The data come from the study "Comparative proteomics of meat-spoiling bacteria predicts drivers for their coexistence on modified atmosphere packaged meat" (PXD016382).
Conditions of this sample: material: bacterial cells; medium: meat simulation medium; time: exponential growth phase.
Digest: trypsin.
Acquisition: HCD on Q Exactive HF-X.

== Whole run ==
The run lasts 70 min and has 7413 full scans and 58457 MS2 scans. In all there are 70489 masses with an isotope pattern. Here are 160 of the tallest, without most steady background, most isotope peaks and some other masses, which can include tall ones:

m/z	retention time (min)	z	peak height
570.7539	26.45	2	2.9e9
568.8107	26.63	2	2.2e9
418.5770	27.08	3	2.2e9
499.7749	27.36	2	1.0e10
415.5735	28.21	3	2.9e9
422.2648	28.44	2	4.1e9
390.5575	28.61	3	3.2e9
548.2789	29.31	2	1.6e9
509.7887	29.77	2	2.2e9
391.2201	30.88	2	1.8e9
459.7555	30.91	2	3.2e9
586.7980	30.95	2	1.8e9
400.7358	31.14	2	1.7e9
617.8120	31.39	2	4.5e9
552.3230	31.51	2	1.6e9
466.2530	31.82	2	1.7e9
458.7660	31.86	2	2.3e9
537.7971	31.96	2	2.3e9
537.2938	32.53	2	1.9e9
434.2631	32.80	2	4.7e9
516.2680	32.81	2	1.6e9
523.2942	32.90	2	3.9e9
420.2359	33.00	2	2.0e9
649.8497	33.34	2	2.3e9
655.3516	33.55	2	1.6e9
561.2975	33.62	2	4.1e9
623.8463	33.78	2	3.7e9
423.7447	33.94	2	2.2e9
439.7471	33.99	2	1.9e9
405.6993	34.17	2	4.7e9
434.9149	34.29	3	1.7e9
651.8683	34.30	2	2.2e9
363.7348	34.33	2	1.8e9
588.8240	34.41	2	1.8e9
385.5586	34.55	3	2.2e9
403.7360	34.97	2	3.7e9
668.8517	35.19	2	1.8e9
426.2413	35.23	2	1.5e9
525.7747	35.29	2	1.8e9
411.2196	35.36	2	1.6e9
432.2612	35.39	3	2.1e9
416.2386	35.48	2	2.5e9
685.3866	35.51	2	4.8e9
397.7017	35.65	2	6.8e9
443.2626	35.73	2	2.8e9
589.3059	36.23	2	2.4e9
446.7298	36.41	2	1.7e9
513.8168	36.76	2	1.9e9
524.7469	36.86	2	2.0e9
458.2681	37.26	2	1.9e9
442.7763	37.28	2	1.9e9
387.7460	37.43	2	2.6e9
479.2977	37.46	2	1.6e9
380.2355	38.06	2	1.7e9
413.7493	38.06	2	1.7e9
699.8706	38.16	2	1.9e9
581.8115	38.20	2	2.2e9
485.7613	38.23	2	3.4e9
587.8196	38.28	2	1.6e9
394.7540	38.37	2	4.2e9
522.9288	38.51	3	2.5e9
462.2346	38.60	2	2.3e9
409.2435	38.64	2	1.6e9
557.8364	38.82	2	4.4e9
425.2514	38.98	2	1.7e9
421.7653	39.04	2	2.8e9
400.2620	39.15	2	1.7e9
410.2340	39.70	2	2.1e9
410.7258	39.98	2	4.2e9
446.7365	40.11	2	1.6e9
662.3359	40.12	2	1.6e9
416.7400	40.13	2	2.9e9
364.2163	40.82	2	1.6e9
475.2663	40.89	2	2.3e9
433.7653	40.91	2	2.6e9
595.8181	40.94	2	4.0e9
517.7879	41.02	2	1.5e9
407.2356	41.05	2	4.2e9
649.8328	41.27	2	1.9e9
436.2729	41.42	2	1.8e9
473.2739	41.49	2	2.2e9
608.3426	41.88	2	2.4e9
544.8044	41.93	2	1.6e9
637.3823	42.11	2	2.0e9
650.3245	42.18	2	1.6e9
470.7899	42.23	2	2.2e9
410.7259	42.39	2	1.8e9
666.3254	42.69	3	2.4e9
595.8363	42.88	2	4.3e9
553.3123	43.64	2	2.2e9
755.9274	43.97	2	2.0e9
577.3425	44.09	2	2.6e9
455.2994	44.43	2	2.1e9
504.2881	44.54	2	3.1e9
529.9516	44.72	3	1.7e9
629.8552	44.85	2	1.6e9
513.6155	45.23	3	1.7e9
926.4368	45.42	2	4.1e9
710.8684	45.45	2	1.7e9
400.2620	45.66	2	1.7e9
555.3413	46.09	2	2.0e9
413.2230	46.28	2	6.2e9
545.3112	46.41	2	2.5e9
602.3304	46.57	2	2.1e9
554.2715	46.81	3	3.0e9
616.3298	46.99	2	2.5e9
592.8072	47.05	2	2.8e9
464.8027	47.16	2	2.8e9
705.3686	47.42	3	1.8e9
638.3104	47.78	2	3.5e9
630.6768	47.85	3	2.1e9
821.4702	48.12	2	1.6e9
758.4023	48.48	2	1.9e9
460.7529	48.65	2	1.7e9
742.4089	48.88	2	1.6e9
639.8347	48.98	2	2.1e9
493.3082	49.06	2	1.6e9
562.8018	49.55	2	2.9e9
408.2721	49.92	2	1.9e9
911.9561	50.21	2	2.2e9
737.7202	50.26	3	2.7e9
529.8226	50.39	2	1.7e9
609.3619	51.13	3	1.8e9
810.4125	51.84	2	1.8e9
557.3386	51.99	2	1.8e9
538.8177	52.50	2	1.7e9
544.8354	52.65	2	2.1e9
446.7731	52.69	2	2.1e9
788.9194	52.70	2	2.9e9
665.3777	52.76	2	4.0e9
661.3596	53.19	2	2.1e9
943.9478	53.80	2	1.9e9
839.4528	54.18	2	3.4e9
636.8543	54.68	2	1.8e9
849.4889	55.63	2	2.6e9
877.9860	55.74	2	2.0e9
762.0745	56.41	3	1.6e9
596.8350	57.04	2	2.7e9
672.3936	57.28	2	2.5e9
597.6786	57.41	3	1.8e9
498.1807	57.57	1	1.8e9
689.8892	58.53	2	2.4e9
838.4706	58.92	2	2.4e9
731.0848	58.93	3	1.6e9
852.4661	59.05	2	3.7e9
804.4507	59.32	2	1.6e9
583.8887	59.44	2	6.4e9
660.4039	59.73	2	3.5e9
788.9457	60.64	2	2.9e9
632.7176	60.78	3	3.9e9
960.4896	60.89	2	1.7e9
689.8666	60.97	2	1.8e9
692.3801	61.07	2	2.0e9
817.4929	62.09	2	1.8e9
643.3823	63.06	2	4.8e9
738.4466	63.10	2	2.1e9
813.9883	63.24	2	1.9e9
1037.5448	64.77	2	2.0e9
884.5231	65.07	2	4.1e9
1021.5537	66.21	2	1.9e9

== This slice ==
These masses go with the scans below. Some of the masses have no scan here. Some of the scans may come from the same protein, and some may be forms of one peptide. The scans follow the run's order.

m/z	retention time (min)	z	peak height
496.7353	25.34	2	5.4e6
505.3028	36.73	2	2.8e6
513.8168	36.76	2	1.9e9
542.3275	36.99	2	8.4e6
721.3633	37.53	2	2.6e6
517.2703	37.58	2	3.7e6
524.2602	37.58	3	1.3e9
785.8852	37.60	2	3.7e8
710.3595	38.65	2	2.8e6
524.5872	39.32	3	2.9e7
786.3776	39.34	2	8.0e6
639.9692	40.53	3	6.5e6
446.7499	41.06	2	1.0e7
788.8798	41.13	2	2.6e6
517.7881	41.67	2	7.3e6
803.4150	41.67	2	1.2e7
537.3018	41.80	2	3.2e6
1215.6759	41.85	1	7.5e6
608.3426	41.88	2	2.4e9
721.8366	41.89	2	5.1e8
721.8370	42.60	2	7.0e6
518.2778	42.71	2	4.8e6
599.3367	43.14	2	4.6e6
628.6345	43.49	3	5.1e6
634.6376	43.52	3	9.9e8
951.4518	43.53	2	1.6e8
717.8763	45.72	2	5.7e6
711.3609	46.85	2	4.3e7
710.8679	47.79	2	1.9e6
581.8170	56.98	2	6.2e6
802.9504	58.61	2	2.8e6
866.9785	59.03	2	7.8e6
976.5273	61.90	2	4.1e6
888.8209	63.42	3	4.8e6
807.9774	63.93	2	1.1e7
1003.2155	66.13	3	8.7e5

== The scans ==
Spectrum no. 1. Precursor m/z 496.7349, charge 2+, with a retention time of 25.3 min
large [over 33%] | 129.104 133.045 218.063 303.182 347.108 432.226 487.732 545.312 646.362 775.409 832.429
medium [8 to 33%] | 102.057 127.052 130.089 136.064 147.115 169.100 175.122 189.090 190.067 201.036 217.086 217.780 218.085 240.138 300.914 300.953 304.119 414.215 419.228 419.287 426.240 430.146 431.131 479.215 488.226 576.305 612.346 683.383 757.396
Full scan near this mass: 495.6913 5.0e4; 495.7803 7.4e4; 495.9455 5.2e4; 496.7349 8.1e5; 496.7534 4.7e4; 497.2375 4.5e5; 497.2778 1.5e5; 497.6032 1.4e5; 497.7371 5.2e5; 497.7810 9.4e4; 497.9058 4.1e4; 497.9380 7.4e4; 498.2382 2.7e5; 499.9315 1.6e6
Leading candidate: C[Carbamidomethyl]GETLEQR
P(correct): 99%
Peak assignments: 102.06 [immonium E]; 133.05 [a1]; 175.12 [y1]; 190.07 [a2]; 218.06 [b2]; 303.18 [y2]; 347.11 [b3]; 414.22 [y3-H2O]; 430.15 [b4-H2O]; 432.23 [y3]; 487.73 [prec-H2O^2+]; 488.23 [prec-NH3^2+]; 545.31 [y4]; 646.36 [y5]; 757.40 [y6-H2O]; 775.41 [y6]; 832.43 [y7]

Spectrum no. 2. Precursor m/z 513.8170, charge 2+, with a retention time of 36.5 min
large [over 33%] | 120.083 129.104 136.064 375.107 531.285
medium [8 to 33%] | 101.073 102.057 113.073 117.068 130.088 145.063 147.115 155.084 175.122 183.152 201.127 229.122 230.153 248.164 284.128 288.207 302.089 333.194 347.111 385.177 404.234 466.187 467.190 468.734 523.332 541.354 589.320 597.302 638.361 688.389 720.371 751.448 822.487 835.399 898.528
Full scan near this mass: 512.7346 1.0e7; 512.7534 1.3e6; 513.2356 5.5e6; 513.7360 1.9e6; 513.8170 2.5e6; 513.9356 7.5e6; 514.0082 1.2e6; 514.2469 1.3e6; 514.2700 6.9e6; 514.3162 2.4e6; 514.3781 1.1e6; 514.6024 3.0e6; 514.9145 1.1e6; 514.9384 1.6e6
Leading candidate: KPIIAGNWK
P(correct): 90%
Peak assignments: 130.09 [y1-NH3]; 147.12 [y1]; 333.19 [y2]; 688.39 [y6]; 898.53 [y8]

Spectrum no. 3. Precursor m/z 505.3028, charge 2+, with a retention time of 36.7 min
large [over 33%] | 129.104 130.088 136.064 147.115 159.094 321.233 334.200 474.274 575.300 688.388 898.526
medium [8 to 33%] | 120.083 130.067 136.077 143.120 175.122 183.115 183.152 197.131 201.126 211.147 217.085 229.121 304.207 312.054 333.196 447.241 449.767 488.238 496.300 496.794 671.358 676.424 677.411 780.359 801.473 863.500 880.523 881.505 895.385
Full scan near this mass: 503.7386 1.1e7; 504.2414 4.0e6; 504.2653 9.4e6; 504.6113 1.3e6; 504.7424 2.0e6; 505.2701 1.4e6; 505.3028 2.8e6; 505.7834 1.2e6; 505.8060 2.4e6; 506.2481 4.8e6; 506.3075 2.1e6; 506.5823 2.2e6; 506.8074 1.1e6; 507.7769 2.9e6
Leading candidate: unknown

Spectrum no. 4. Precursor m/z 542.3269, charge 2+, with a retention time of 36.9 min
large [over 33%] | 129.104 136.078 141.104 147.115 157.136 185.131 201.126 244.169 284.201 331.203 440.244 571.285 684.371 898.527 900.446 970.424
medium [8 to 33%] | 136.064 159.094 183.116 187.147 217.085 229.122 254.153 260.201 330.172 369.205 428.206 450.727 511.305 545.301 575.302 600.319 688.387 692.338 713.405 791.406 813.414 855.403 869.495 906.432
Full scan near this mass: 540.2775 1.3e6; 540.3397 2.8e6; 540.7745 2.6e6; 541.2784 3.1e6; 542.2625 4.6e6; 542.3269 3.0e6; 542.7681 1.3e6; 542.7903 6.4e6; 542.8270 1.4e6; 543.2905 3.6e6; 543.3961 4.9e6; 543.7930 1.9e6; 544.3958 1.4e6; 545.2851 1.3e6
Leading candidate: [Carbamidomethyl]-KPIIAGNWK
P(correct): 40%
Peak assignments: 147.12 [y1]; 159.09 [immonium W]; 575.30 [y5]; 688.39 [y6]; 898.53 [y8]

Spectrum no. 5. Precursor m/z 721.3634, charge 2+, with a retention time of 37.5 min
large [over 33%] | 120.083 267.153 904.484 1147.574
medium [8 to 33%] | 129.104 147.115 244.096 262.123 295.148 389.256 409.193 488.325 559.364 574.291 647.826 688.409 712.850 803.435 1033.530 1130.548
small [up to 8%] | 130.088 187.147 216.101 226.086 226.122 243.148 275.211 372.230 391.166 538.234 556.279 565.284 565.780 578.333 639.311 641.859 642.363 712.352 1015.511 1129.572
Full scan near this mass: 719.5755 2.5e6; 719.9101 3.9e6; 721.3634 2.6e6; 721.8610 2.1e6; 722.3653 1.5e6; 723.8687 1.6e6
Leading candidate: FFNETDEAVNKK
P(correct): 99%
Peak assignments: 120.08 [immonium F]; 129.10 [y1-H2O]; 130.09 [y1-NH3]; 147.12 [y1]; 216.10 [int(NE-CO)]; 226.09 [int(NE-H2O)]; 243.15 [int(NK)]; 244.10 [int(NE)]; 262.12 [int(FN)]; 267.15 [a2]; 275.21 [y2]; 295.15 [b2]; 372.23 [y3-NH3]; 389.26 [y3]; 391.17 [int(FNE)]; 409.19 [b3]; 488.33 [y4]; 538.23 [b4]; 559.36 [y5]; 565.28 [y10-H2O^2+]; 565.78 [y10-NH3^2+]; 574.29 [y10^2+]; 639.31 [y11-NH3^2+]; 647.83 [y11^2+]; 688.41 [y6]; 712.35 [prec-H2O^2+]; 712.85 [prec-NH3^2+]; 803.44 [y7]; 904.48 [y8]; 1015.51 [y9-H2O]; 1033.53 [y9]; 1129.57 [y10-H2O]; 1130.55 [y10-NH3]; 1147.57 [y10]

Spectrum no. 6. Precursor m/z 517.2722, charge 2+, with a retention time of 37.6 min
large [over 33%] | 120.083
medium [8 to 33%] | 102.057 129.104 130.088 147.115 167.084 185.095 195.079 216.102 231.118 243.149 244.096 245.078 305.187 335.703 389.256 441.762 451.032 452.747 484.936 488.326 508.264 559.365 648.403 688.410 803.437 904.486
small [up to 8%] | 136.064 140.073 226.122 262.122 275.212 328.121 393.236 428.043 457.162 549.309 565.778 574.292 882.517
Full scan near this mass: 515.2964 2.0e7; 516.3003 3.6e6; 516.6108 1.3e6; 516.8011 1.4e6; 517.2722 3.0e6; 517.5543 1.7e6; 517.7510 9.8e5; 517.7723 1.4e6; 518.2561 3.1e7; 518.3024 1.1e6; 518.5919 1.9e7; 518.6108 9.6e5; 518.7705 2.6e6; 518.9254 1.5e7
Relative to scan 5, this peptide measures about 408.18 Da lighter. The peaks in common include scan 5's y1, y2, y3, y4, y5, y6, y7 and y8.
Leading candidate: ETDEAVNKK
P(correct): 99%
Peak assignments: 102.06 [a1]; 129.10 [y1-H2O]; 130.09 [y1-NH3]; 147.12 [y1]; 275.21 [y2]; 328.12 [b3-H2O]; 335.70 [y6-H2O^2+]; 389.26 [y3]; 452.75 [y8^2+]; 457.16 [b4-H2O]; 488.33 [y4]; 508.26 [prec-H2O^2+]; 559.37 [y5]; 688.41 [y6]; 803.44 [y7]; 904.49 [y8]

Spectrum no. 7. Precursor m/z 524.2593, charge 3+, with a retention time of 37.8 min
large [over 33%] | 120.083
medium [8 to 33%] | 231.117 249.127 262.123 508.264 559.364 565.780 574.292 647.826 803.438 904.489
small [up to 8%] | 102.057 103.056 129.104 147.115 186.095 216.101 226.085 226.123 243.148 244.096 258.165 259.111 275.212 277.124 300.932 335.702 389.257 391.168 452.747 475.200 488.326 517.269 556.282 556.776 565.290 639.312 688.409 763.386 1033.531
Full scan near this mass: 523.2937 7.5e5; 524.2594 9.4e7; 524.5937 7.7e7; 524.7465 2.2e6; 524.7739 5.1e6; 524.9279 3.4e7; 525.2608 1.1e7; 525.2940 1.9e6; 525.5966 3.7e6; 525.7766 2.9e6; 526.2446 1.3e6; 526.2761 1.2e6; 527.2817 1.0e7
Against scan 5, this peptide measures about 129.04 Da heavier. Recurring here: that scan's y4, y5, y6, y7, y8, y9, y10^2+ and y11^2+.
Leading candidate: EFFNETDEAVNKK
P(correct): 99%
Peak assignments: 102.06 [a1]; 120.08 [immonium F]; 129.10 [y1-H2O]; 147.12 [y1]; 216.10 [int(NE-CO)]; 226.09 [int(NE-H2O)]; 243.15 [int(NK)]; 244.10 [int(NE)]; 249.13 [a2]; 259.11 [b2-H2O]; 262.12 [int(FN)]; 275.21 [y2]; 277.12 [b2]; 335.70 [y6-H2O^2+]; 389.26 [y3]; 391.17 [int(FNE)]; 452.75 [y8^2+]; 488.33 [y4]; 508.26 [y9-H2O^2+]; 517.27 [y9^2+]; 559.36 [y5]; 565.29 [y10-H2O^2+]; 565.78 [y10-NH3^2+]; 574.29 [y10^2+]; 639.31 [y11-NH3^2+]; 647.83 [y11^2+]; 688.41 [y6]; 803.44 [y7]; 904.49 [y8]; 1033.53 [y9]

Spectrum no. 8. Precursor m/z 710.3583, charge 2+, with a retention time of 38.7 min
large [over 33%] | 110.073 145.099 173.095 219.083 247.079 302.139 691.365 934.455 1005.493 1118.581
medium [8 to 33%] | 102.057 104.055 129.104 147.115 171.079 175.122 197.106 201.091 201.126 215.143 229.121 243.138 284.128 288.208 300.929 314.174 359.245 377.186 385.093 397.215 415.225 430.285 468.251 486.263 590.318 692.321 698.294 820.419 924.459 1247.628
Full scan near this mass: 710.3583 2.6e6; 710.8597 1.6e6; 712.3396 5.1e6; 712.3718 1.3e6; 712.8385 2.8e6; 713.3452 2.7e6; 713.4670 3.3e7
Leading candidate: TAELANETC[Carbamidomethyl]AAIR
P(correct): 99%
Peak assignments: 102.06 [immonium E]; 145.10 [a2]; 173.10 [b2]; 175.12 [y1]; 201.09 [int(AE)]; 215.14 [int(EL-CO)]; 243.14 [int(EL)]; 284.13 [b3-H2O]; 288.21 [y2]; 302.14 [b3]; 314.17 [int(AEL)]; 359.25 [y3]; 397.22 [b4-H2O]; 415.23 [b4]; 430.29 [y4]; 468.25 [b5-H2O]; 486.26 [b5]; 590.32 [y5]; 691.37 [y6]; 934.46 [y8]; 1005.49 [y9]; 1118.58 [y10]; 1247.63 [y11]

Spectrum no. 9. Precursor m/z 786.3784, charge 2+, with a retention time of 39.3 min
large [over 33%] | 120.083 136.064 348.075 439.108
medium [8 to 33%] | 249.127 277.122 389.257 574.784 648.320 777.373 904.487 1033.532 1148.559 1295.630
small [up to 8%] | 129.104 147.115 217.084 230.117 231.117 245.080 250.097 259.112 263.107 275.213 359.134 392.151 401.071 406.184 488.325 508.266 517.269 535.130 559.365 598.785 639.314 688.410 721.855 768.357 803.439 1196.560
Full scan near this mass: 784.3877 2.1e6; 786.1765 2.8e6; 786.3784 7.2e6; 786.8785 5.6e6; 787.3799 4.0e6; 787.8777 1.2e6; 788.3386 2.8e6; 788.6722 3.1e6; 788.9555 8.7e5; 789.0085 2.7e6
Relative to scan 7, this peptide measures about 0.99 Da heavier. Recurring here: that scan's y3, y4, y5, y6, y7, y8, y9 and y9^2+. Shifted by that mass, divided by the ion's charge: that scan's y10^2+ to 574.78, y11^2+ to 648.32.
Leading candidate: EFFN[Deamidated]ETDEAVNKK
P(correct): 99%
Peak assignments: 120.08 [immonium F]; 129.10 [y1-H2O]; 147.12 [y1]; 217.08 [int(TD)]; 245.08 [int(N[Deamidated]E)]; 249.13 [a2]; 259.11 [b2-H2O]; 263.11 [int(FN[Deamidated])]; 275.21 [y2]; 277.12 [b2]; 389.26 [y3]; 392.15 [int(FN[Deamidated]E)]; 406.18 [b3-H2O]; 488.33 [y4]; 508.27 [y9-H2O^2+]; 517.27 [y9^2+]; 559.37 [y5]; 574.78 [y10^2+]; 639.31 [y11-H2O^2+]; 648.32 [y11^2+]; 688.41 [y6]; 721.86 [y12^2+]; 777.37 [prec-H2O^2+]; 803.44 [y7]; 904.49 [y8]; 1033.53 [y9]; 1148.56 [y10]; 1295.63 [y11]

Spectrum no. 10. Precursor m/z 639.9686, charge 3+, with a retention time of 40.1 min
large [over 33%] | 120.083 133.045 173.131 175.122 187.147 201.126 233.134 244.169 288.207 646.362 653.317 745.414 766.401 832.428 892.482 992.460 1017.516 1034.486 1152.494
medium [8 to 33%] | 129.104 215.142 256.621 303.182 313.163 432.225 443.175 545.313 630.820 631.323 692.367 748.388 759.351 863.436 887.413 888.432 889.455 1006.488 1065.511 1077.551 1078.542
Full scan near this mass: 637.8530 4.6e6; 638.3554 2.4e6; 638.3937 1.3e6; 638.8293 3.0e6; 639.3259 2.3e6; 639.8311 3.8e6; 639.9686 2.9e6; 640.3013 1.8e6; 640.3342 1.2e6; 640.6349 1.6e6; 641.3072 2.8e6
Relative to scan 1, this peptide measures about 925.43 Da heavier. Recurring here: that scan's y1, y2, y3, y4, y5 and y7.
Leading candidate: HGM[Oxidation]TPIIC[Carbamidomethyl]C[Carbamidomethyl]GETLEQR
P(correct): 99%
Peak assignments: 133.05 [immonium C(cam)]; 175.12 [y1]; 303.18 [y2]; 432.23 [y3]; 443.18 [b4]; 545.31 [y4]; 646.36 [y5]; 653.32 [b6]; 748.39 [b7-H2O]; 766.40 [b7]; 832.43 [y7]; 992.46 [y8]; 1152.49 [y9]

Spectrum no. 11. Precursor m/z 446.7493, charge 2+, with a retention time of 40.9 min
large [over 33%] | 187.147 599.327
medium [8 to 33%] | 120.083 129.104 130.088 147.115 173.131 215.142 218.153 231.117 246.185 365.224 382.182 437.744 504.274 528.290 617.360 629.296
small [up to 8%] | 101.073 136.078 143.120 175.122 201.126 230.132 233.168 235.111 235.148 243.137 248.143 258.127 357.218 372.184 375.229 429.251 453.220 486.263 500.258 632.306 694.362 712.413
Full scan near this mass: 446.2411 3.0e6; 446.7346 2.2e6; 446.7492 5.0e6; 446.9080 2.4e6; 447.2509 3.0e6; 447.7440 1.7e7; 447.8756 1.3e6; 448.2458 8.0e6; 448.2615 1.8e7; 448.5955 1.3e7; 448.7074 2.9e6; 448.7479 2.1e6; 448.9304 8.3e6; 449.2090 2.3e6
Leading candidate: QFIEEVK
P(correct): 99%
Peak assignments: 101.07 [a1]; 120.08 [immonium F]; 129.10 [y1-H2O]; 130.09 [y1-NH3]; 147.12 [y1]; 246.19 [y2]; 248.14 [a2]; 258.13 [b2-H2O]; 357.22 [y3-H2O]; 372.18 [int(IEE)]; 375.23 [y3]; 437.74 [prec-H2O^2+]; 486.26 [y4-H2O]; 500.26 [b4-H2O]; 504.27 [y4]; 617.36 [y5]; 629.30 [b5-H2O]

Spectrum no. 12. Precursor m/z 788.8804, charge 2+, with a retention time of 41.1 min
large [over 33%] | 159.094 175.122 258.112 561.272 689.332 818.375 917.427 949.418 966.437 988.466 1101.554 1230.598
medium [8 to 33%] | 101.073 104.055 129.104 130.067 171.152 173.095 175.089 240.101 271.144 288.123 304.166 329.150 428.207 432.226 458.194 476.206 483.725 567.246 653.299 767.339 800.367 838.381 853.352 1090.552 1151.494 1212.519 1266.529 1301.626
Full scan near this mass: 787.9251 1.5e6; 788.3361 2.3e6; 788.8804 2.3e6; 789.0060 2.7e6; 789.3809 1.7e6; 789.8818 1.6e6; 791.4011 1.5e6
Leading candidate: SSTAELAN[Ammonia-loss]ETC[Carbamidomethyl]AAIR
P(correct): 35%
Peak assignments: 175.12 [y1]; 258.11 [b3-H2O]; 329.15 [b4-H2O]; 458.19 [b5-H2O]; 476.21 [b5]; 917.43 [y8]; 988.47 [y9]; 1101.55 [y10]; 1230.60 [y11]; 1301.63 [y12]

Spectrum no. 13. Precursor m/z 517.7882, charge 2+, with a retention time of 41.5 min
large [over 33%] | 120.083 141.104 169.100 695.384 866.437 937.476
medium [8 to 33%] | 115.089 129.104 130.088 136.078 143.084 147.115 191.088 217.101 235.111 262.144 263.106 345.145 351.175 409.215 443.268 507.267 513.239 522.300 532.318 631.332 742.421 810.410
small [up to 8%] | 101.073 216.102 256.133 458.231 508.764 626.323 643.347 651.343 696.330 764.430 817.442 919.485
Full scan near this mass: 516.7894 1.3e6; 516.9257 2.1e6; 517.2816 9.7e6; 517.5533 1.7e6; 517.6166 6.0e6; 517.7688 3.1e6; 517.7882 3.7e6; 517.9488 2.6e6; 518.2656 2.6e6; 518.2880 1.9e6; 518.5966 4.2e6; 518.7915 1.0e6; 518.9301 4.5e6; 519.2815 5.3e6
Leading candidate: AAQFIEEVK
P(correct): 90%
Peak assignments: 115.09 [a2]; 120.08 [immonium F]; 130.09 [y1-NH3]; 143.08 [b2]; 147.12 [y1]; 764.43 [y6]

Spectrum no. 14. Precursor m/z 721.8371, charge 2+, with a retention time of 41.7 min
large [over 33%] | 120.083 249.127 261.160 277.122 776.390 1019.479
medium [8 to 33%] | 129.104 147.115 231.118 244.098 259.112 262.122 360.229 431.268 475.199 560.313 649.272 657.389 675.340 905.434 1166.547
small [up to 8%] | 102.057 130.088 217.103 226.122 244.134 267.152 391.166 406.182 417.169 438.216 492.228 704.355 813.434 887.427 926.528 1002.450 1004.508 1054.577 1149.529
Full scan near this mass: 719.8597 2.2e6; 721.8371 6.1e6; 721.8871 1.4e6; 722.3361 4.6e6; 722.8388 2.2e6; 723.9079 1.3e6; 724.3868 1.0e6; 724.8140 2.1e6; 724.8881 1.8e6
Compared with scan 7, this peptide measures about 128.10 Da lighter. Recurring here: scan 7's b2 and y1. Shifted by that mass: that scan's y3 to 261.16 (y2 here), y4 to 360.23 (y3 here), y5 to 431.27 (y4 here), y6 to 560.31 (y5 here), y7 to 675.34 (y6 here).
Leading candidate: EFFNETDEAVNK
P(correct): 99%
Peak assignments: 102.06 [a1]; 120.08 [immonium F]; 129.10 [y1-H2O]; 130.09 [y1-NH3]; 147.12 [y1]; 244.10 [int(NE)]; 244.13 [y2-NH3]; 249.13 [a2]; 259.11 [b2-H2O]; 261.16 [y2]; 262.12 [int(FN)]; 277.12 [b2]; 360.23 [y3]; 391.17 [int(FNE)]; 406.18 [b3-H2O]; 417.17 [int(TDEA)]; 431.27 [y4]; 560.31 [y5]; 649.27 [b5-H2O]; 675.34 [y6]; 776.39 [y7]; 887.43 [y8-H2O]; 905.43 [y8]; 1002.45 [y9-NH3]; 1019.48 [y9]; 1149.53 [y10-NH3]; 1166.55 [y10]

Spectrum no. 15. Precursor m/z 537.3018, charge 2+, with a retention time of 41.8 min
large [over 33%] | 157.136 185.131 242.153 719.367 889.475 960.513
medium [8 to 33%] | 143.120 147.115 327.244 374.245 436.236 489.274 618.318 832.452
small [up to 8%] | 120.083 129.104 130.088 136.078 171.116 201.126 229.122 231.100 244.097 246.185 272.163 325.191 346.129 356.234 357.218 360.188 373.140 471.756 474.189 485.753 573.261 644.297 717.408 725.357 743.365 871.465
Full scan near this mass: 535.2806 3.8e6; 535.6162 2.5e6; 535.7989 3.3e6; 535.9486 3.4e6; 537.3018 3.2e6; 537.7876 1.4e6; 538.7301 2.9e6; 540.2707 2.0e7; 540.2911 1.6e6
Leading candidate: LAGLTEDQVK
P(correct): 99%
Peak assignments: 129.10 [y1-H2O]; 130.09 [y1-NH3]; 143.12 [int(GL-CO)]; 147.12 [y1]; 157.14 [a2]; 171.12 [int(GL)]; 185.13 [b2]; 231.10 [int(TE)]; 242.15 [b3]; 244.10 [int(DQ)]; 246.19 [y2]; 272.16 [int(GLT)]; 346.13 [int(TED)]; 356.23 [y3-H2O]; 357.22 [y3-NH3]; 360.19 [y6^2+]; 373.14 [int(EDQ)]; 374.25 [y3]; 436.24 [y8-H2O^2+]; 471.76 [y9-H2O^2+]; 474.19 [int(TEDQ)]; 489.27 [y4]; 618.32 [y5]; 719.37 [y6]; 832.45 [y7]; 871.47 [y8-H2O]; 889.48 [y8]; 960.51 [y9]

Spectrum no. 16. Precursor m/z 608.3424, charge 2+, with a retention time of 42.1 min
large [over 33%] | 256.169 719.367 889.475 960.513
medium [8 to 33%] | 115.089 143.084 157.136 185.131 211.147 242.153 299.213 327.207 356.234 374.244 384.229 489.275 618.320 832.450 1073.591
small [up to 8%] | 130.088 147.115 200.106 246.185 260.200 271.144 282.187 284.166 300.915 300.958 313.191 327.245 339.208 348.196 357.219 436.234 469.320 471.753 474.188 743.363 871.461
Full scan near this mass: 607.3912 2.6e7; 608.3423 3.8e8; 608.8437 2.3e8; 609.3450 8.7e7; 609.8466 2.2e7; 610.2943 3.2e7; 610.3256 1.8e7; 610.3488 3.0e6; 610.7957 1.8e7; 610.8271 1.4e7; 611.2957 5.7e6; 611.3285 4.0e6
Compared with scan 15, the neutral mass is about 142.08 Da heavier. Shared peaks include that scan's y2, y3, y4, y5, y6, y7, y8 and y9. Shifted by that mass: scan 15's b2 to 327.21 (b4 here), b3 to 384.23 (b5 here).
Leading candidate: AALAGLTEDQVK
P(correct): 99%
Peak assignments: 115.09 [a2]; 130.09 [y1-NH3]; 143.08 [b2]; 147.12 [y1]; 157.14 [int(AL-CO)]; 185.13 [int(AL)]; 242.15 [int(LAG)]; 246.19 [y2]; 256.17 [b3]; 299.21 [a4]; 313.19 [int(ALAG)]; 327.21 [b4]; 356.23 [y3-H2O]; 357.22 [y3-NH3]; 374.24 [y3]; 384.23 [b5]; 436.23 [y8-H2O^2+]; 471.75 [y9-H2O^2+]; 474.19 [int(TEDQ)]; 489.28 [y4]; 618.32 [y5]; 719.37 [y6]; 832.45 [y7]; 871.46 [y8-H2O]; 889.48 [y8]; 960.51 [y9]; 1073.59 [y10]

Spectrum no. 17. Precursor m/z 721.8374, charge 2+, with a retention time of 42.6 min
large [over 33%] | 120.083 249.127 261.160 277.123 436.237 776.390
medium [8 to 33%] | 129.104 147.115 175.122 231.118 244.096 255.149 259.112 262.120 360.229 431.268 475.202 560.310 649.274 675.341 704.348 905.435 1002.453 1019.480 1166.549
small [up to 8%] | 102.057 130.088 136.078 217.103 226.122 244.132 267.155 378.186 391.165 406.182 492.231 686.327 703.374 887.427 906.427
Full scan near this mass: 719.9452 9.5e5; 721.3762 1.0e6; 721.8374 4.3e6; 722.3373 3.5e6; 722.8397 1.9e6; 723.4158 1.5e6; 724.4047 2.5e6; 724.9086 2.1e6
The same precursor as scan 14. Recurring here: scan 14's y3, y4, y5, y6, y7, y8, y9 and y10.
Leading candidate: EFFNETDEAVNK
P(correct): 99%
Peak assignments: 102.06 [a1]; 120.08 [immonium F]; 129.10 [y1-H2O]; 130.09 [y1-NH3]; 147.12 [y1]; 244.10 [int(NE)]; 244.13 [y2-NH3]; 249.13 [a2]; 259.11 [b2-H2O]; 261.16 [y2]; 262.12 [int(FN)]; 277.12 [b2]; 360.23 [y3]; 391.17 [int(FNE)]; 406.18 [b3-H2O]; 431.27 [y4]; 560.31 [y5]; 649.27 [b5-H2O]; 675.34 [y6]; 776.39 [y7]; 887.43 [y8-H2O]; 905.44 [y8]; 1002.45 [y9-NH3]; 1019.48 [y9]; 1166.55 [y10]

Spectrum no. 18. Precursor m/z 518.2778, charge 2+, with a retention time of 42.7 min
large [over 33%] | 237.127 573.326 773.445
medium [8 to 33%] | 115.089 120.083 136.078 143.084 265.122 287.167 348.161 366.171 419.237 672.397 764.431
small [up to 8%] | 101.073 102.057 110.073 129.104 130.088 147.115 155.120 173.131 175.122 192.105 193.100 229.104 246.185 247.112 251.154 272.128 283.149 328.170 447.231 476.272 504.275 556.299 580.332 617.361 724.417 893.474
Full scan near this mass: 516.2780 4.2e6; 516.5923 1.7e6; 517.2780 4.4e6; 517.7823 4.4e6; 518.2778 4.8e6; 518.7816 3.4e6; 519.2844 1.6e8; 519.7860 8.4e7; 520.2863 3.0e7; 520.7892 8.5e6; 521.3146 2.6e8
Relative to scan 13, this peptide measures about 0.98 Da heavier. The peaks in common include that scan's b2, y1 and y6.
Leading candidate: AAQ[Deamidated]FIEEVK
P(correct): 95%
Peak assignments: 102.06 [immonium E]; 115.09 [a2]; 120.08 [immonium F]; 129.10 [y1-H2O]; 130.09 [y1-NH3]; 143.08 [b2]; 147.12 [y1]; 246.19 [y2]; 272.13 [b3]; 504.28 [y4]; 617.36 [y5]; 764.43 [y6]; 893.47 [y7]

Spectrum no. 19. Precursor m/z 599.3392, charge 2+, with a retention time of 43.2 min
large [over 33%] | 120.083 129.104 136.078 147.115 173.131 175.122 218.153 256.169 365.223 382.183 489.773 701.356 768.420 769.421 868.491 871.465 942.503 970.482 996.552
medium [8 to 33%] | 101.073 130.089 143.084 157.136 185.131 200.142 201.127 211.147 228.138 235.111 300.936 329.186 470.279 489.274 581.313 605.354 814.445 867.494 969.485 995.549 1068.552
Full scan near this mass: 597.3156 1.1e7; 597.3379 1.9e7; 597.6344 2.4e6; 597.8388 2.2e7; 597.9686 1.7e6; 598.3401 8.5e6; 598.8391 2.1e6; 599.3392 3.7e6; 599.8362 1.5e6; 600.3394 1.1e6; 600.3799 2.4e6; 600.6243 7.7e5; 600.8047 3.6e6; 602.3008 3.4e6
Against scan 16, this peptide measures about 18.01 Da lighter. Shared peaks include that scan's b2, b3, y1 and y4. Shifted by that mass: scan 16's y6 to 701.36, y7 to 814.45, y8 to 871.47, y9 to 942.50.
Leading candidate: AALAGLT[Dehydrated]EDQVK
P(correct): 50%
Competing matches: AALAGLTE[Dehydrated]DQVK [35%]
Peak assignments for the first candidate: 101.07 [immonium Q]; 129.10 [y1-H2O]; 130.09 [y1-NH3]; 143.08 [b2]; 147.12 [y1]; 256.17 [b3]; 489.27 [y4]; 701.36 [y6]; 814.45 [y7]; 871.47 [y8]; 942.50 [y9]

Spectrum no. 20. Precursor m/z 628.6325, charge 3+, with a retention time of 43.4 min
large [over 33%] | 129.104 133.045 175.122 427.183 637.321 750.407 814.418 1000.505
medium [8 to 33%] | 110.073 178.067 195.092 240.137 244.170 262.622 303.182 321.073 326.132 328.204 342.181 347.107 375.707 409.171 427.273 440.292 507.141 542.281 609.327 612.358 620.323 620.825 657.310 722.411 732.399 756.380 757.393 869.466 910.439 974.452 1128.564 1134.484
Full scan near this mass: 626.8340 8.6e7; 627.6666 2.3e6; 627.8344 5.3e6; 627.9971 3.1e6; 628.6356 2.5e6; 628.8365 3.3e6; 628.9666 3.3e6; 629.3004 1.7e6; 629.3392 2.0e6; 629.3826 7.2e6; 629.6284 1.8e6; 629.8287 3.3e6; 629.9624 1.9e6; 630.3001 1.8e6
Leading candidate: HGMTPIIC[Carbamidomethyl]C[Carbamidomethyl]GET[Dehydrated]LEQR
P(correct): 40%
Competing matches: HGMTPIIC[Carbamidomethyl]C[Carbamidomethyl]GETLE[Dehydrated]QR [25%]; HGMTPIIC[Carbamidomethyl]C[Carbamidomethyl]GE[Dehydrated]TLEQR [25%]
Peak assignments for the first candidate: 110.07 [immonium H]; 133.05 [immonium C(cam)]; 175.12 [y1]; 195.09 [b2]; 262.62 [b5^2+]; 303.18 [y2]; 321.07 [int(C[Carbamidomethyl]C[Carbamidomethyl])]; 326.13 [b3]; 347.11 [int(C[Carbamidomethyl]GE)]; 375.71 [b7^2+]; 409.17 [b4-H2O]; 427.18 [b4]; 507.14 [int(C[Carbamidomethyl]C[Carbamidomethyl]GE)]; 609.33 [a6]; 637.32 [b6]; 722.41 [a7]; 732.40 [b7-H2O]; 750.41 [b7]; 757.39 [y6]; 814.42 [y7]; 910.44 [b8]; 974.45 [y8]; 1134.48 [y9]

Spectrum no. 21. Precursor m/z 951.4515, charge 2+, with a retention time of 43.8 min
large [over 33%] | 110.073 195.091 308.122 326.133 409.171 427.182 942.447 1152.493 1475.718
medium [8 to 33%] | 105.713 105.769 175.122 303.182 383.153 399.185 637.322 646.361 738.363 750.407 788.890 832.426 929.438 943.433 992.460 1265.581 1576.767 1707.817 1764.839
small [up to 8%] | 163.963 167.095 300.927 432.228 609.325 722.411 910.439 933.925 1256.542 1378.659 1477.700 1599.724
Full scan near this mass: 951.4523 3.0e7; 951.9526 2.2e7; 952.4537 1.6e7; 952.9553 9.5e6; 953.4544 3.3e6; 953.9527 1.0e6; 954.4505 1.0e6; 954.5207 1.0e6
Against scan 10, the neutral mass is about 16.00 Da lighter. Shared peaks include scan 10's y1, y2, y3, y5, y7, y8 and y9. Moved by the same mass: scan 10's b4 to 427.18, b6 to 637.32, b7 to 750.41.
Leading candidate: HGMTPIIC[Carbamidomethyl]C[Carbamidomethyl]GETLEQR
P(correct): 99%
Peak assignments: 110.07 [immonium H]; 167.10 [a2]; 175.12 [y1]; 195.09 [b2]; 303.18 [y2]; 308.12 [b3-H2O]; 326.13 [b3]; 399.19 [a4]; 409.17 [b4-H2O]; 427.18 [b4]; 432.23 [y3]; 609.33 [a6]; 637.32 [b6]; 646.36 [y5]; 722.41 [a7]; 738.36 [y12^2+]; 750.41 [b7]; 788.89 [y13^2+]; 832.43 [y7]; 910.44 [b8]; 942.45 [prec-H2O^2+]; 992.46 [y8]; 1152.49 [y9]; 1256.54 [b11]; 1265.58 [y10]; 1378.66 [y11]; 1475.72 [y12]; 1576.77 [y13]; 1599.72 [b14]; 1707.82 [y14]; 1764.84 [y15]

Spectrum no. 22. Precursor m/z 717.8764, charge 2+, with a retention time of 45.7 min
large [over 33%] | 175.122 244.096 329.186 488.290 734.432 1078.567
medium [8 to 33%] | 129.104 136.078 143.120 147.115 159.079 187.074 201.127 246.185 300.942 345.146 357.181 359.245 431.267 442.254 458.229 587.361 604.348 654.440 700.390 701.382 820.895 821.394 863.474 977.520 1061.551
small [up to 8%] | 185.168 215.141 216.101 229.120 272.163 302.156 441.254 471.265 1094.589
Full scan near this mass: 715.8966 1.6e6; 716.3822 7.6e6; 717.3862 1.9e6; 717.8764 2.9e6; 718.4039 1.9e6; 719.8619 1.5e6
Leading candidate: not identified

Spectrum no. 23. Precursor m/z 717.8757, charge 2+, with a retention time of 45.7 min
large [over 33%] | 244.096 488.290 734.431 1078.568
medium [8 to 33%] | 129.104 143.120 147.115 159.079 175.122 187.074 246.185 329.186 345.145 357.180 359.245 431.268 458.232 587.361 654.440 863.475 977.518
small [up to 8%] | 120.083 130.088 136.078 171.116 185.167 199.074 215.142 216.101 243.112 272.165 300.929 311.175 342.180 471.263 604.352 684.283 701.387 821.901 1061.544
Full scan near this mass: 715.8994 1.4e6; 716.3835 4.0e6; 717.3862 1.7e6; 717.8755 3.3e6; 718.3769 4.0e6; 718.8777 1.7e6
Leading candidate: unknown

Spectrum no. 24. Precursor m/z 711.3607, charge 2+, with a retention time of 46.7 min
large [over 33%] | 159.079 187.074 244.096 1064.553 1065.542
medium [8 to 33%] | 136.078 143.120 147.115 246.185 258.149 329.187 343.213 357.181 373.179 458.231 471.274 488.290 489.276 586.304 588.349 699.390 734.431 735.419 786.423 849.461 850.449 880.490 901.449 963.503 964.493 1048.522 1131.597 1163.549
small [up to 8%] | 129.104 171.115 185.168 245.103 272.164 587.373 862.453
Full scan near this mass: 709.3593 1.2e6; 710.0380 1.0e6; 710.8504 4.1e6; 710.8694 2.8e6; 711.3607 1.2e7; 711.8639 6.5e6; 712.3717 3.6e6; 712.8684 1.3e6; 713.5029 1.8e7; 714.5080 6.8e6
Leading candidate: DAGITN[Deamidated]DFVGGQVK
P(correct): 40%
Competing matches: DAGITNDFVGGQ[Deamidated]VK [40%]
Peak assignments for the first candidate: 129.10 [y1-H2O]; 143.12 [int(GI-CO)]; 147.12 [y1]; 159.08 [a2]; 171.12 [int(GI)]; 187.07 [b2]; 244.10 [b3]; 246.19 [y2]; 272.16 [int(GIT)]; 329.19 [a4]; 357.18 [b4]; 458.23 [b5]; 488.29 [y5]; 734.43 [y7]; 849.46 [y8]; 964.49 [y9]; 1065.54 [y10]

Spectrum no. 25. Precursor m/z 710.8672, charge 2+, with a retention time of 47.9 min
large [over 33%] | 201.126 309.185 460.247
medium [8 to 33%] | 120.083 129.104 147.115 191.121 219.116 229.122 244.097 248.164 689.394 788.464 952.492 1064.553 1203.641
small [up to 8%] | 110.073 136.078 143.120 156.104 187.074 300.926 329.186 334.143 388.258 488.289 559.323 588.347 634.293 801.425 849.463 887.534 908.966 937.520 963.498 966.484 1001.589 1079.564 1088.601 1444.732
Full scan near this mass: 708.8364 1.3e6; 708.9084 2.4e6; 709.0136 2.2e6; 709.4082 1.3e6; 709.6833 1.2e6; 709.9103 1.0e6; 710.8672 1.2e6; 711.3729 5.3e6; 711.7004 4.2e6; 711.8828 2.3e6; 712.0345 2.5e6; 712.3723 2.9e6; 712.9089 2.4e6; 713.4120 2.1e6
Leading candidate: DAGITNDFVGGQVK
P(correct): 99%
Peak assignments: 120.08 [immonium F]; 129.10 [y1-H2O]; 147.12 [y1]; 187.07 [b2]; 244.10 [b3]; 488.29 [y5]; 849.46 [y8]; 963.50 [y9]; 1064.55 [y10]
Probable co-eluting peptide: AFDSNVVTAELQK, charge 2, m/z 711.38; its peaks: 219.12 [b2]; 334.14 [b3]; 388.26 [y3]; 588.35 [y5]; 634.29 [b6]; 689.39 [y6]; 788.46 [y7]; 887.53 [y8]; 1203.64 [y11]

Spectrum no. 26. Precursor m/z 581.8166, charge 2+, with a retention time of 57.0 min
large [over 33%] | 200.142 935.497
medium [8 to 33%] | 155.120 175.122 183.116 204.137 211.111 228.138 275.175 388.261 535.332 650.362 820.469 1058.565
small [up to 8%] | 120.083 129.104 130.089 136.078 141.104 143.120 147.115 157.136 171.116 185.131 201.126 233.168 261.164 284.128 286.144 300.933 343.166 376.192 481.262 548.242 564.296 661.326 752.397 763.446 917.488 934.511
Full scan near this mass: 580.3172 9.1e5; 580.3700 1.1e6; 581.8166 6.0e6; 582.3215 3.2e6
Leading candidate: VENGLFENLK
P(correct): 95%
Peak assignments: 120.08 [immonium F]; 129.10 [y1-H2O]; 130.09 [y1-NH3]; 147.12 [y1]; 201.13 [a2]; 211.11 [b2-H2O]; 343.17 [b3]; 650.36 [y5]; 763.45 [y6]; 820.47 [y7]; 917.49 [y8-NH3]; 934.51 [y8]

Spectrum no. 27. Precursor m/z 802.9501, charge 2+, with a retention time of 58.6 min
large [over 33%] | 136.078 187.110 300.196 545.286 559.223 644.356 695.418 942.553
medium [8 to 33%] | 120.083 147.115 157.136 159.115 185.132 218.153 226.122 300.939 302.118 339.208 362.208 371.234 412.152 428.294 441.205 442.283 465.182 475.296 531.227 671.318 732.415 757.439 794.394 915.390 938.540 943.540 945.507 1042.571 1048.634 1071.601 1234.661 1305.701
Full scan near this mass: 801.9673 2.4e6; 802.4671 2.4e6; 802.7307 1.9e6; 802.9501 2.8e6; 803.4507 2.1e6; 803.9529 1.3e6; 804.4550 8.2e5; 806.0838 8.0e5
Leading candidate: SVIAYEPIWAIGTGK
P(correct): 70%
Competing matches: SVLAYEPIWAIGTGK [30%]
Peak assignments for the first candidate: 136.08 [immonium Y]; 147.12 [y1]; 159.12 [a2]; 187.11 [b2]; 300.20 [b3]; 362.21 [y4]; 371.23 [b4]; 475.30 [y5]; 644.36 [y12-H2O^2+]; 732.42 [y7]; 942.55 [y9]; 1071.60 [y10]; 1234.66 [y11]; 1305.70 [y12]

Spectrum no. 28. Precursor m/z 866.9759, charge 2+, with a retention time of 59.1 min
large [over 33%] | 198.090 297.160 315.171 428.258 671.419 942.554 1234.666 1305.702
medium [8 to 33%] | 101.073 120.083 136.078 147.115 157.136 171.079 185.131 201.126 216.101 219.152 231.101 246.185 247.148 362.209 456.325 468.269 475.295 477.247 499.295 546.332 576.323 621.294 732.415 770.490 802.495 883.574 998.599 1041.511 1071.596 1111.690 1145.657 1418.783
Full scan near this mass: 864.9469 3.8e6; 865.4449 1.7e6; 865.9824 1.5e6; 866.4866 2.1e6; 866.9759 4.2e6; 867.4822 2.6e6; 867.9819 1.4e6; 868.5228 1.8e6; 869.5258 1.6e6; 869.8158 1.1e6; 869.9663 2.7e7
Leading candidate: [Carbamidomethyl]-ASVIAYEPIWAIGTGK
P(correct): 75%
Peak assignments: 101.07 [a1]; 136.08 [immonium Y]; 147.12 [y1]; 157.14 [int(IA-CO)]; 185.13 [int(IA)]; 198.09 [b2-H2O]; 216.10 [b2]; 297.16 [b3-H2O]; 315.17 [b3]; 362.21 [y4]; 428.26 [b4]; 468.27 [int(PIWA)]; 475.30 [y5]; 499.30 [b5]; 546.33 [y6]; 732.42 [y7]; 942.55 [y9]; 1071.60 [y10]; 1234.67 [y11]; 1305.70 [y12]; 1418.78 [y13]

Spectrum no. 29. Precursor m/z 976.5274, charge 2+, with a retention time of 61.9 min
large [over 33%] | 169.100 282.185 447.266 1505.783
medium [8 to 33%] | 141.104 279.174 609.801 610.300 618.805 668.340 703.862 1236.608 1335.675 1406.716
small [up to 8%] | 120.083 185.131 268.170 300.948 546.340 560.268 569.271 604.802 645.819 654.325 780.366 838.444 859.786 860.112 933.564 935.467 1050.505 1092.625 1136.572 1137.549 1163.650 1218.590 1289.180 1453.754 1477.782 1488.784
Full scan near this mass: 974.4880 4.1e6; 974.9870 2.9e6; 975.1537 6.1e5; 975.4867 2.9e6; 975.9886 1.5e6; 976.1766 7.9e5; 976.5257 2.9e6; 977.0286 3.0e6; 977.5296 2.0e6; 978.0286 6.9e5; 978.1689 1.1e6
Leading candidate: GNVPSHTEIDSVVAVPALF
P(correct): 90%
Peak assignments: 120.08 [immonium F]; 141.10 [int(PA-CO)]; 169.10 [int(PA)]; 185.13 [int(AL)]; 268.17 [int(AVP)]; 279.17 [y2]; 282.19 [int(PAL)]; 447.27 [y4]; 546.34 [y5]; 560.27 [b11-H2O^2+]; 569.27 [b11^2+]; 609.80 [b12-H2O^2+]; 610.30 [b12-H2O^2+ M+1]; 618.81 [b12^2+]; 668.34 [b13^2+]; 703.86 [b14^2+]; 935.47 [b9]; 1050.51 [b10]; 1218.59 [b12-H2O]; 1236.61 [b12]; 1335.68 [b13]; 1406.72 [b14]; 1477.78 [a15]; 1505.78 [b15]

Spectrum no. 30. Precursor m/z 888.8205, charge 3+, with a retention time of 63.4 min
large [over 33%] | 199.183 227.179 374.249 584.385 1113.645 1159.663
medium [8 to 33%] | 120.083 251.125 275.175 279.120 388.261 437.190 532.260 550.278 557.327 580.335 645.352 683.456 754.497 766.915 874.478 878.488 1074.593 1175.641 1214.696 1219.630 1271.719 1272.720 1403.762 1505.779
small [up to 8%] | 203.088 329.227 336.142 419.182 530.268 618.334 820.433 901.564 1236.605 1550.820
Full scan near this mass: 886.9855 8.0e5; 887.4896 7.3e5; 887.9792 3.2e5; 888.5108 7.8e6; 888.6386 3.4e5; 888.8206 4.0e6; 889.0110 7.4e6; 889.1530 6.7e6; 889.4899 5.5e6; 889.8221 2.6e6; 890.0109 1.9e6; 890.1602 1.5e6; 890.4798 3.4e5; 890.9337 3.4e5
Against scan 29, the neutral mass is about 712.40 Da heavier. The peaks in common include that scan's b12 and b15. Moved by the same mass: scan 29's y4 to 1159.66 (y10 here).
Leading candidate: GNVPSHTEIDSVVAVPALFLQEVSR
P(correct): 60%
Peak assignments: 120.08 [immonium F]; 580.34 [y10^2+]; 618.33 [y5]; 878.49 [y7]; 1159.66 [y10]; 1236.61 [b12]; 1505.78 [b15]
Probable co-eluting peptide: IIFMGTPDFAVPVLQK, charge 2, m/z 888.51; its peaks: 227.18 [b2]; 275.18 [y2]; 374.25 [b3]; 388.26 [y3]; 584.39 [y5]; 683.46 [y6]; 754.50 [y7]; 901.56 [y8]; 1113.65 [y10]; 1214.70 [y11]; 1271.72 [y12]

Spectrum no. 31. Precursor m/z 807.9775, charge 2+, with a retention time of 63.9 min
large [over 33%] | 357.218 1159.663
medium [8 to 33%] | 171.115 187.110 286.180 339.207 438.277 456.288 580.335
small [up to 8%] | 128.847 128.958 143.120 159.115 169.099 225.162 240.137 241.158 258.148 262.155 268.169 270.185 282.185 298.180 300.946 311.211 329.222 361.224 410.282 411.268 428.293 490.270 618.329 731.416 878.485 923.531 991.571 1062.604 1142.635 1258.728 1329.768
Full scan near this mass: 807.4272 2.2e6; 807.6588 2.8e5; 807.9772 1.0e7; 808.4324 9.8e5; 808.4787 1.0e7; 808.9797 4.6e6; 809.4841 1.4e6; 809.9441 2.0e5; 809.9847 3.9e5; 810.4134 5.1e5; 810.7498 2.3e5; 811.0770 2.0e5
Leading candidate: SVVAVPALFLQEVSR
P(correct): 99%
Peak assignments: 143.12 [int(VA-CO)]; 159.12 [a2]; 169.10 [b2-H2O]; 171.12 [int(VA)]; 187.11 [b2]; 262.16 [y2]; 268.17 [b3-H2O]; 270.19 [int(VVA)]; 282.19 [int(PAL)]; 286.18 [b3]; 329.22 [a4]; 339.21 [b4-H2O]; 357.22 [b4]; 361.22 [y3]; 428.29 [a5]; 438.28 [b5-H2O]; 456.29 [b5]; 490.27 [y4]; 580.34 [y10^2+]; 618.33 [y5]; 731.42 [y6]; 878.49 [y7]; 991.57 [y8]; 1062.60 [y9]; 1142.64 [y10-NH3]; 1159.66 [y10]; 1258.73 [y11]; 1329.77 [y12]

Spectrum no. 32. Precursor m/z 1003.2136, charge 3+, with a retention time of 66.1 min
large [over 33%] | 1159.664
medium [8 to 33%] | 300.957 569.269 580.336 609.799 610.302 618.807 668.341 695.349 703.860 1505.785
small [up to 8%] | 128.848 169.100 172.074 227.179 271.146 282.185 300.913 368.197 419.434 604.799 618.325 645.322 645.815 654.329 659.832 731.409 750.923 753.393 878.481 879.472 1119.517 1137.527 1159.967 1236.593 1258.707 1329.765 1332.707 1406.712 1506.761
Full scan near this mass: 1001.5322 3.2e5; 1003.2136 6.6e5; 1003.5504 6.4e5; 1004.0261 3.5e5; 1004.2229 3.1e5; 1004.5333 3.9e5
Against scan 29, this peptide measures about 1055.58 Da heavier. Recurring here: that scan's b11^2+, b12, b12^2+, b13^2+, b14, b14^2+ and b15.
Leading candidate: GNVPSHTEIDSVVAVPALFLQEVSRLTE
P(correct): 90%
Peak assignments: 172.07 [b2]; 271.15 [b3]; 282.19 [int(PAL)]; 368.20 [b4]; 569.27 [b11^2+]; 609.80 [b12-H2O^2+]; 610.30 [b12-H2O^2+ M+1]; 618.81 [b12^2+]; 659.83 [b13-NH3^2+]; 668.34 [b13^2+]; 695.35 [b14-NH3^2+]; 703.86 [b14^2+]; 753.39 [b15^2+]; 1119.52 [b11-H2O]; 1137.53 [b11]; 1236.59 [b12]; 1406.71 [b14]; 1505.79 [b15]

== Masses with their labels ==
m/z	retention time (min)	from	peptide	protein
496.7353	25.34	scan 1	C[Carbamidomethyl]GETLEQR	tpiA
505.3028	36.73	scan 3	not assigned	-
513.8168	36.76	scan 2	KPIIAGNWK	tpiA
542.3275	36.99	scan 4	[Carbamidomethyl]-KPIIAGNWK (only a guess)	tpiA, if the peptide is right
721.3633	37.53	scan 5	FFNETDEAVNKK	tpiA
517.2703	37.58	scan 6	ETDEAVNKK	tpiA
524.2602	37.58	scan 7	EFFNETDEAVNKK	tpiA
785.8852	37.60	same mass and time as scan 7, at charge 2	EFFNETDEAVNKK	tpiA
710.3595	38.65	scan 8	TAELANETC[Carbamidomethyl]AAIR	tpiA
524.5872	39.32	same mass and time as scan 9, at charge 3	EFFN[Deamidated]ETDEAVNKK	tpiA
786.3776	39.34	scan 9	EFFN[Deamidated]ETDEAVNKK	tpiA
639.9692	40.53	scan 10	HGM[Oxidation]TPIIC[Carbamidomethyl]C[Carbamidomethyl]GETLEQR	tpiA
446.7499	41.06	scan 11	QFIEEVK	tpiA
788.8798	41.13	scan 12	SSTAELAN[Ammonia-loss]ETC[Carbamidomethyl]AAIR (only a guess)	tpiA, if the peptide is right
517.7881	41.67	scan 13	AAQFIEEVK	tpiA
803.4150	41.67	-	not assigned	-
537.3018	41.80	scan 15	LAGLTEDQVK	tpiA
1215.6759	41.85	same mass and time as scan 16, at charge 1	AALAGLTEDQVK	tpiA
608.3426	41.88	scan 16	AALAGLTEDQVK	tpiA
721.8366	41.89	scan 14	EFFNETDEAVNK	tpiA
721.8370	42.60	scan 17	EFFNETDEAVNK	tpiA
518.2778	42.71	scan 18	AAQ[Deamidated]FIEEVK	tpiA
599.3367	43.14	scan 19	AALAGLT[Dehydrated]EDQVK (site uncertain)	tpiA
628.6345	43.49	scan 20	HGMTPIIC[Carbamidomethyl]C[Carbamidomethyl]GET[Dehydrated]LEQR (site uncertain)	tpiA
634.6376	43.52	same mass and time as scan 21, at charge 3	HGMTPIIC[Carbamidomethyl]C[Carbamidomethyl]GETLEQR	tpiA
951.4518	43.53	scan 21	HGMTPIIC[Carbamidomethyl]C[Carbamidomethyl]GETLEQR	tpiA
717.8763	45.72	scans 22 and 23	not assigned	-
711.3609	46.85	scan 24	DAGITN[Deamidated]DFVGGQVK (only a guess)	tpiA, if the peptide is right
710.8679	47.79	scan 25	DAGITNDFVGGQVK	tpiA
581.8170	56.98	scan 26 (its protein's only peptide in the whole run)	VENGLFENLK	DUF2313 domain-containing protein (A0AAW9JXC0) (rests on one peptide)
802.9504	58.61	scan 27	SVIAYEPIWAIGTGK (I or L uncertain)	tpiA
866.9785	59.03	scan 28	[Carbamidomethyl]-ASVIAYEPIWAIGTGK (uncertain)	tpiA, if the peptide is right
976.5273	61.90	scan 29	GNVPSHTEIDSVVAVPALF	tpiA
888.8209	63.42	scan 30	GNVPSHTEIDSVVAVPALFLQEVSR (uncertain)	tpiA, if the peptide is right
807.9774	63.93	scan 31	SVVAVPALFLQEVSR	tpiA
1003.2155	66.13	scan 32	GNVPSHTEIDSVVAVPALFLQEVSRLTE	tpiA

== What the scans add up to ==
- Scans 1, 2, 5, 6, 7, 8, 9, 10, 11, 13, 14, 15, 16, 17, 18, 19, 20, 21, 25, 27, 29, 31 and 32: 17 peptides of Triosephosphate isomerase (tpiA, A0A1D2K0X9). These scans cover residues 3-11, 19-55, 100-112, 119-160, 162-176 and 179-191 of its 251 residues. Scans 4, 12, 24, 28 and 30 may belong here too.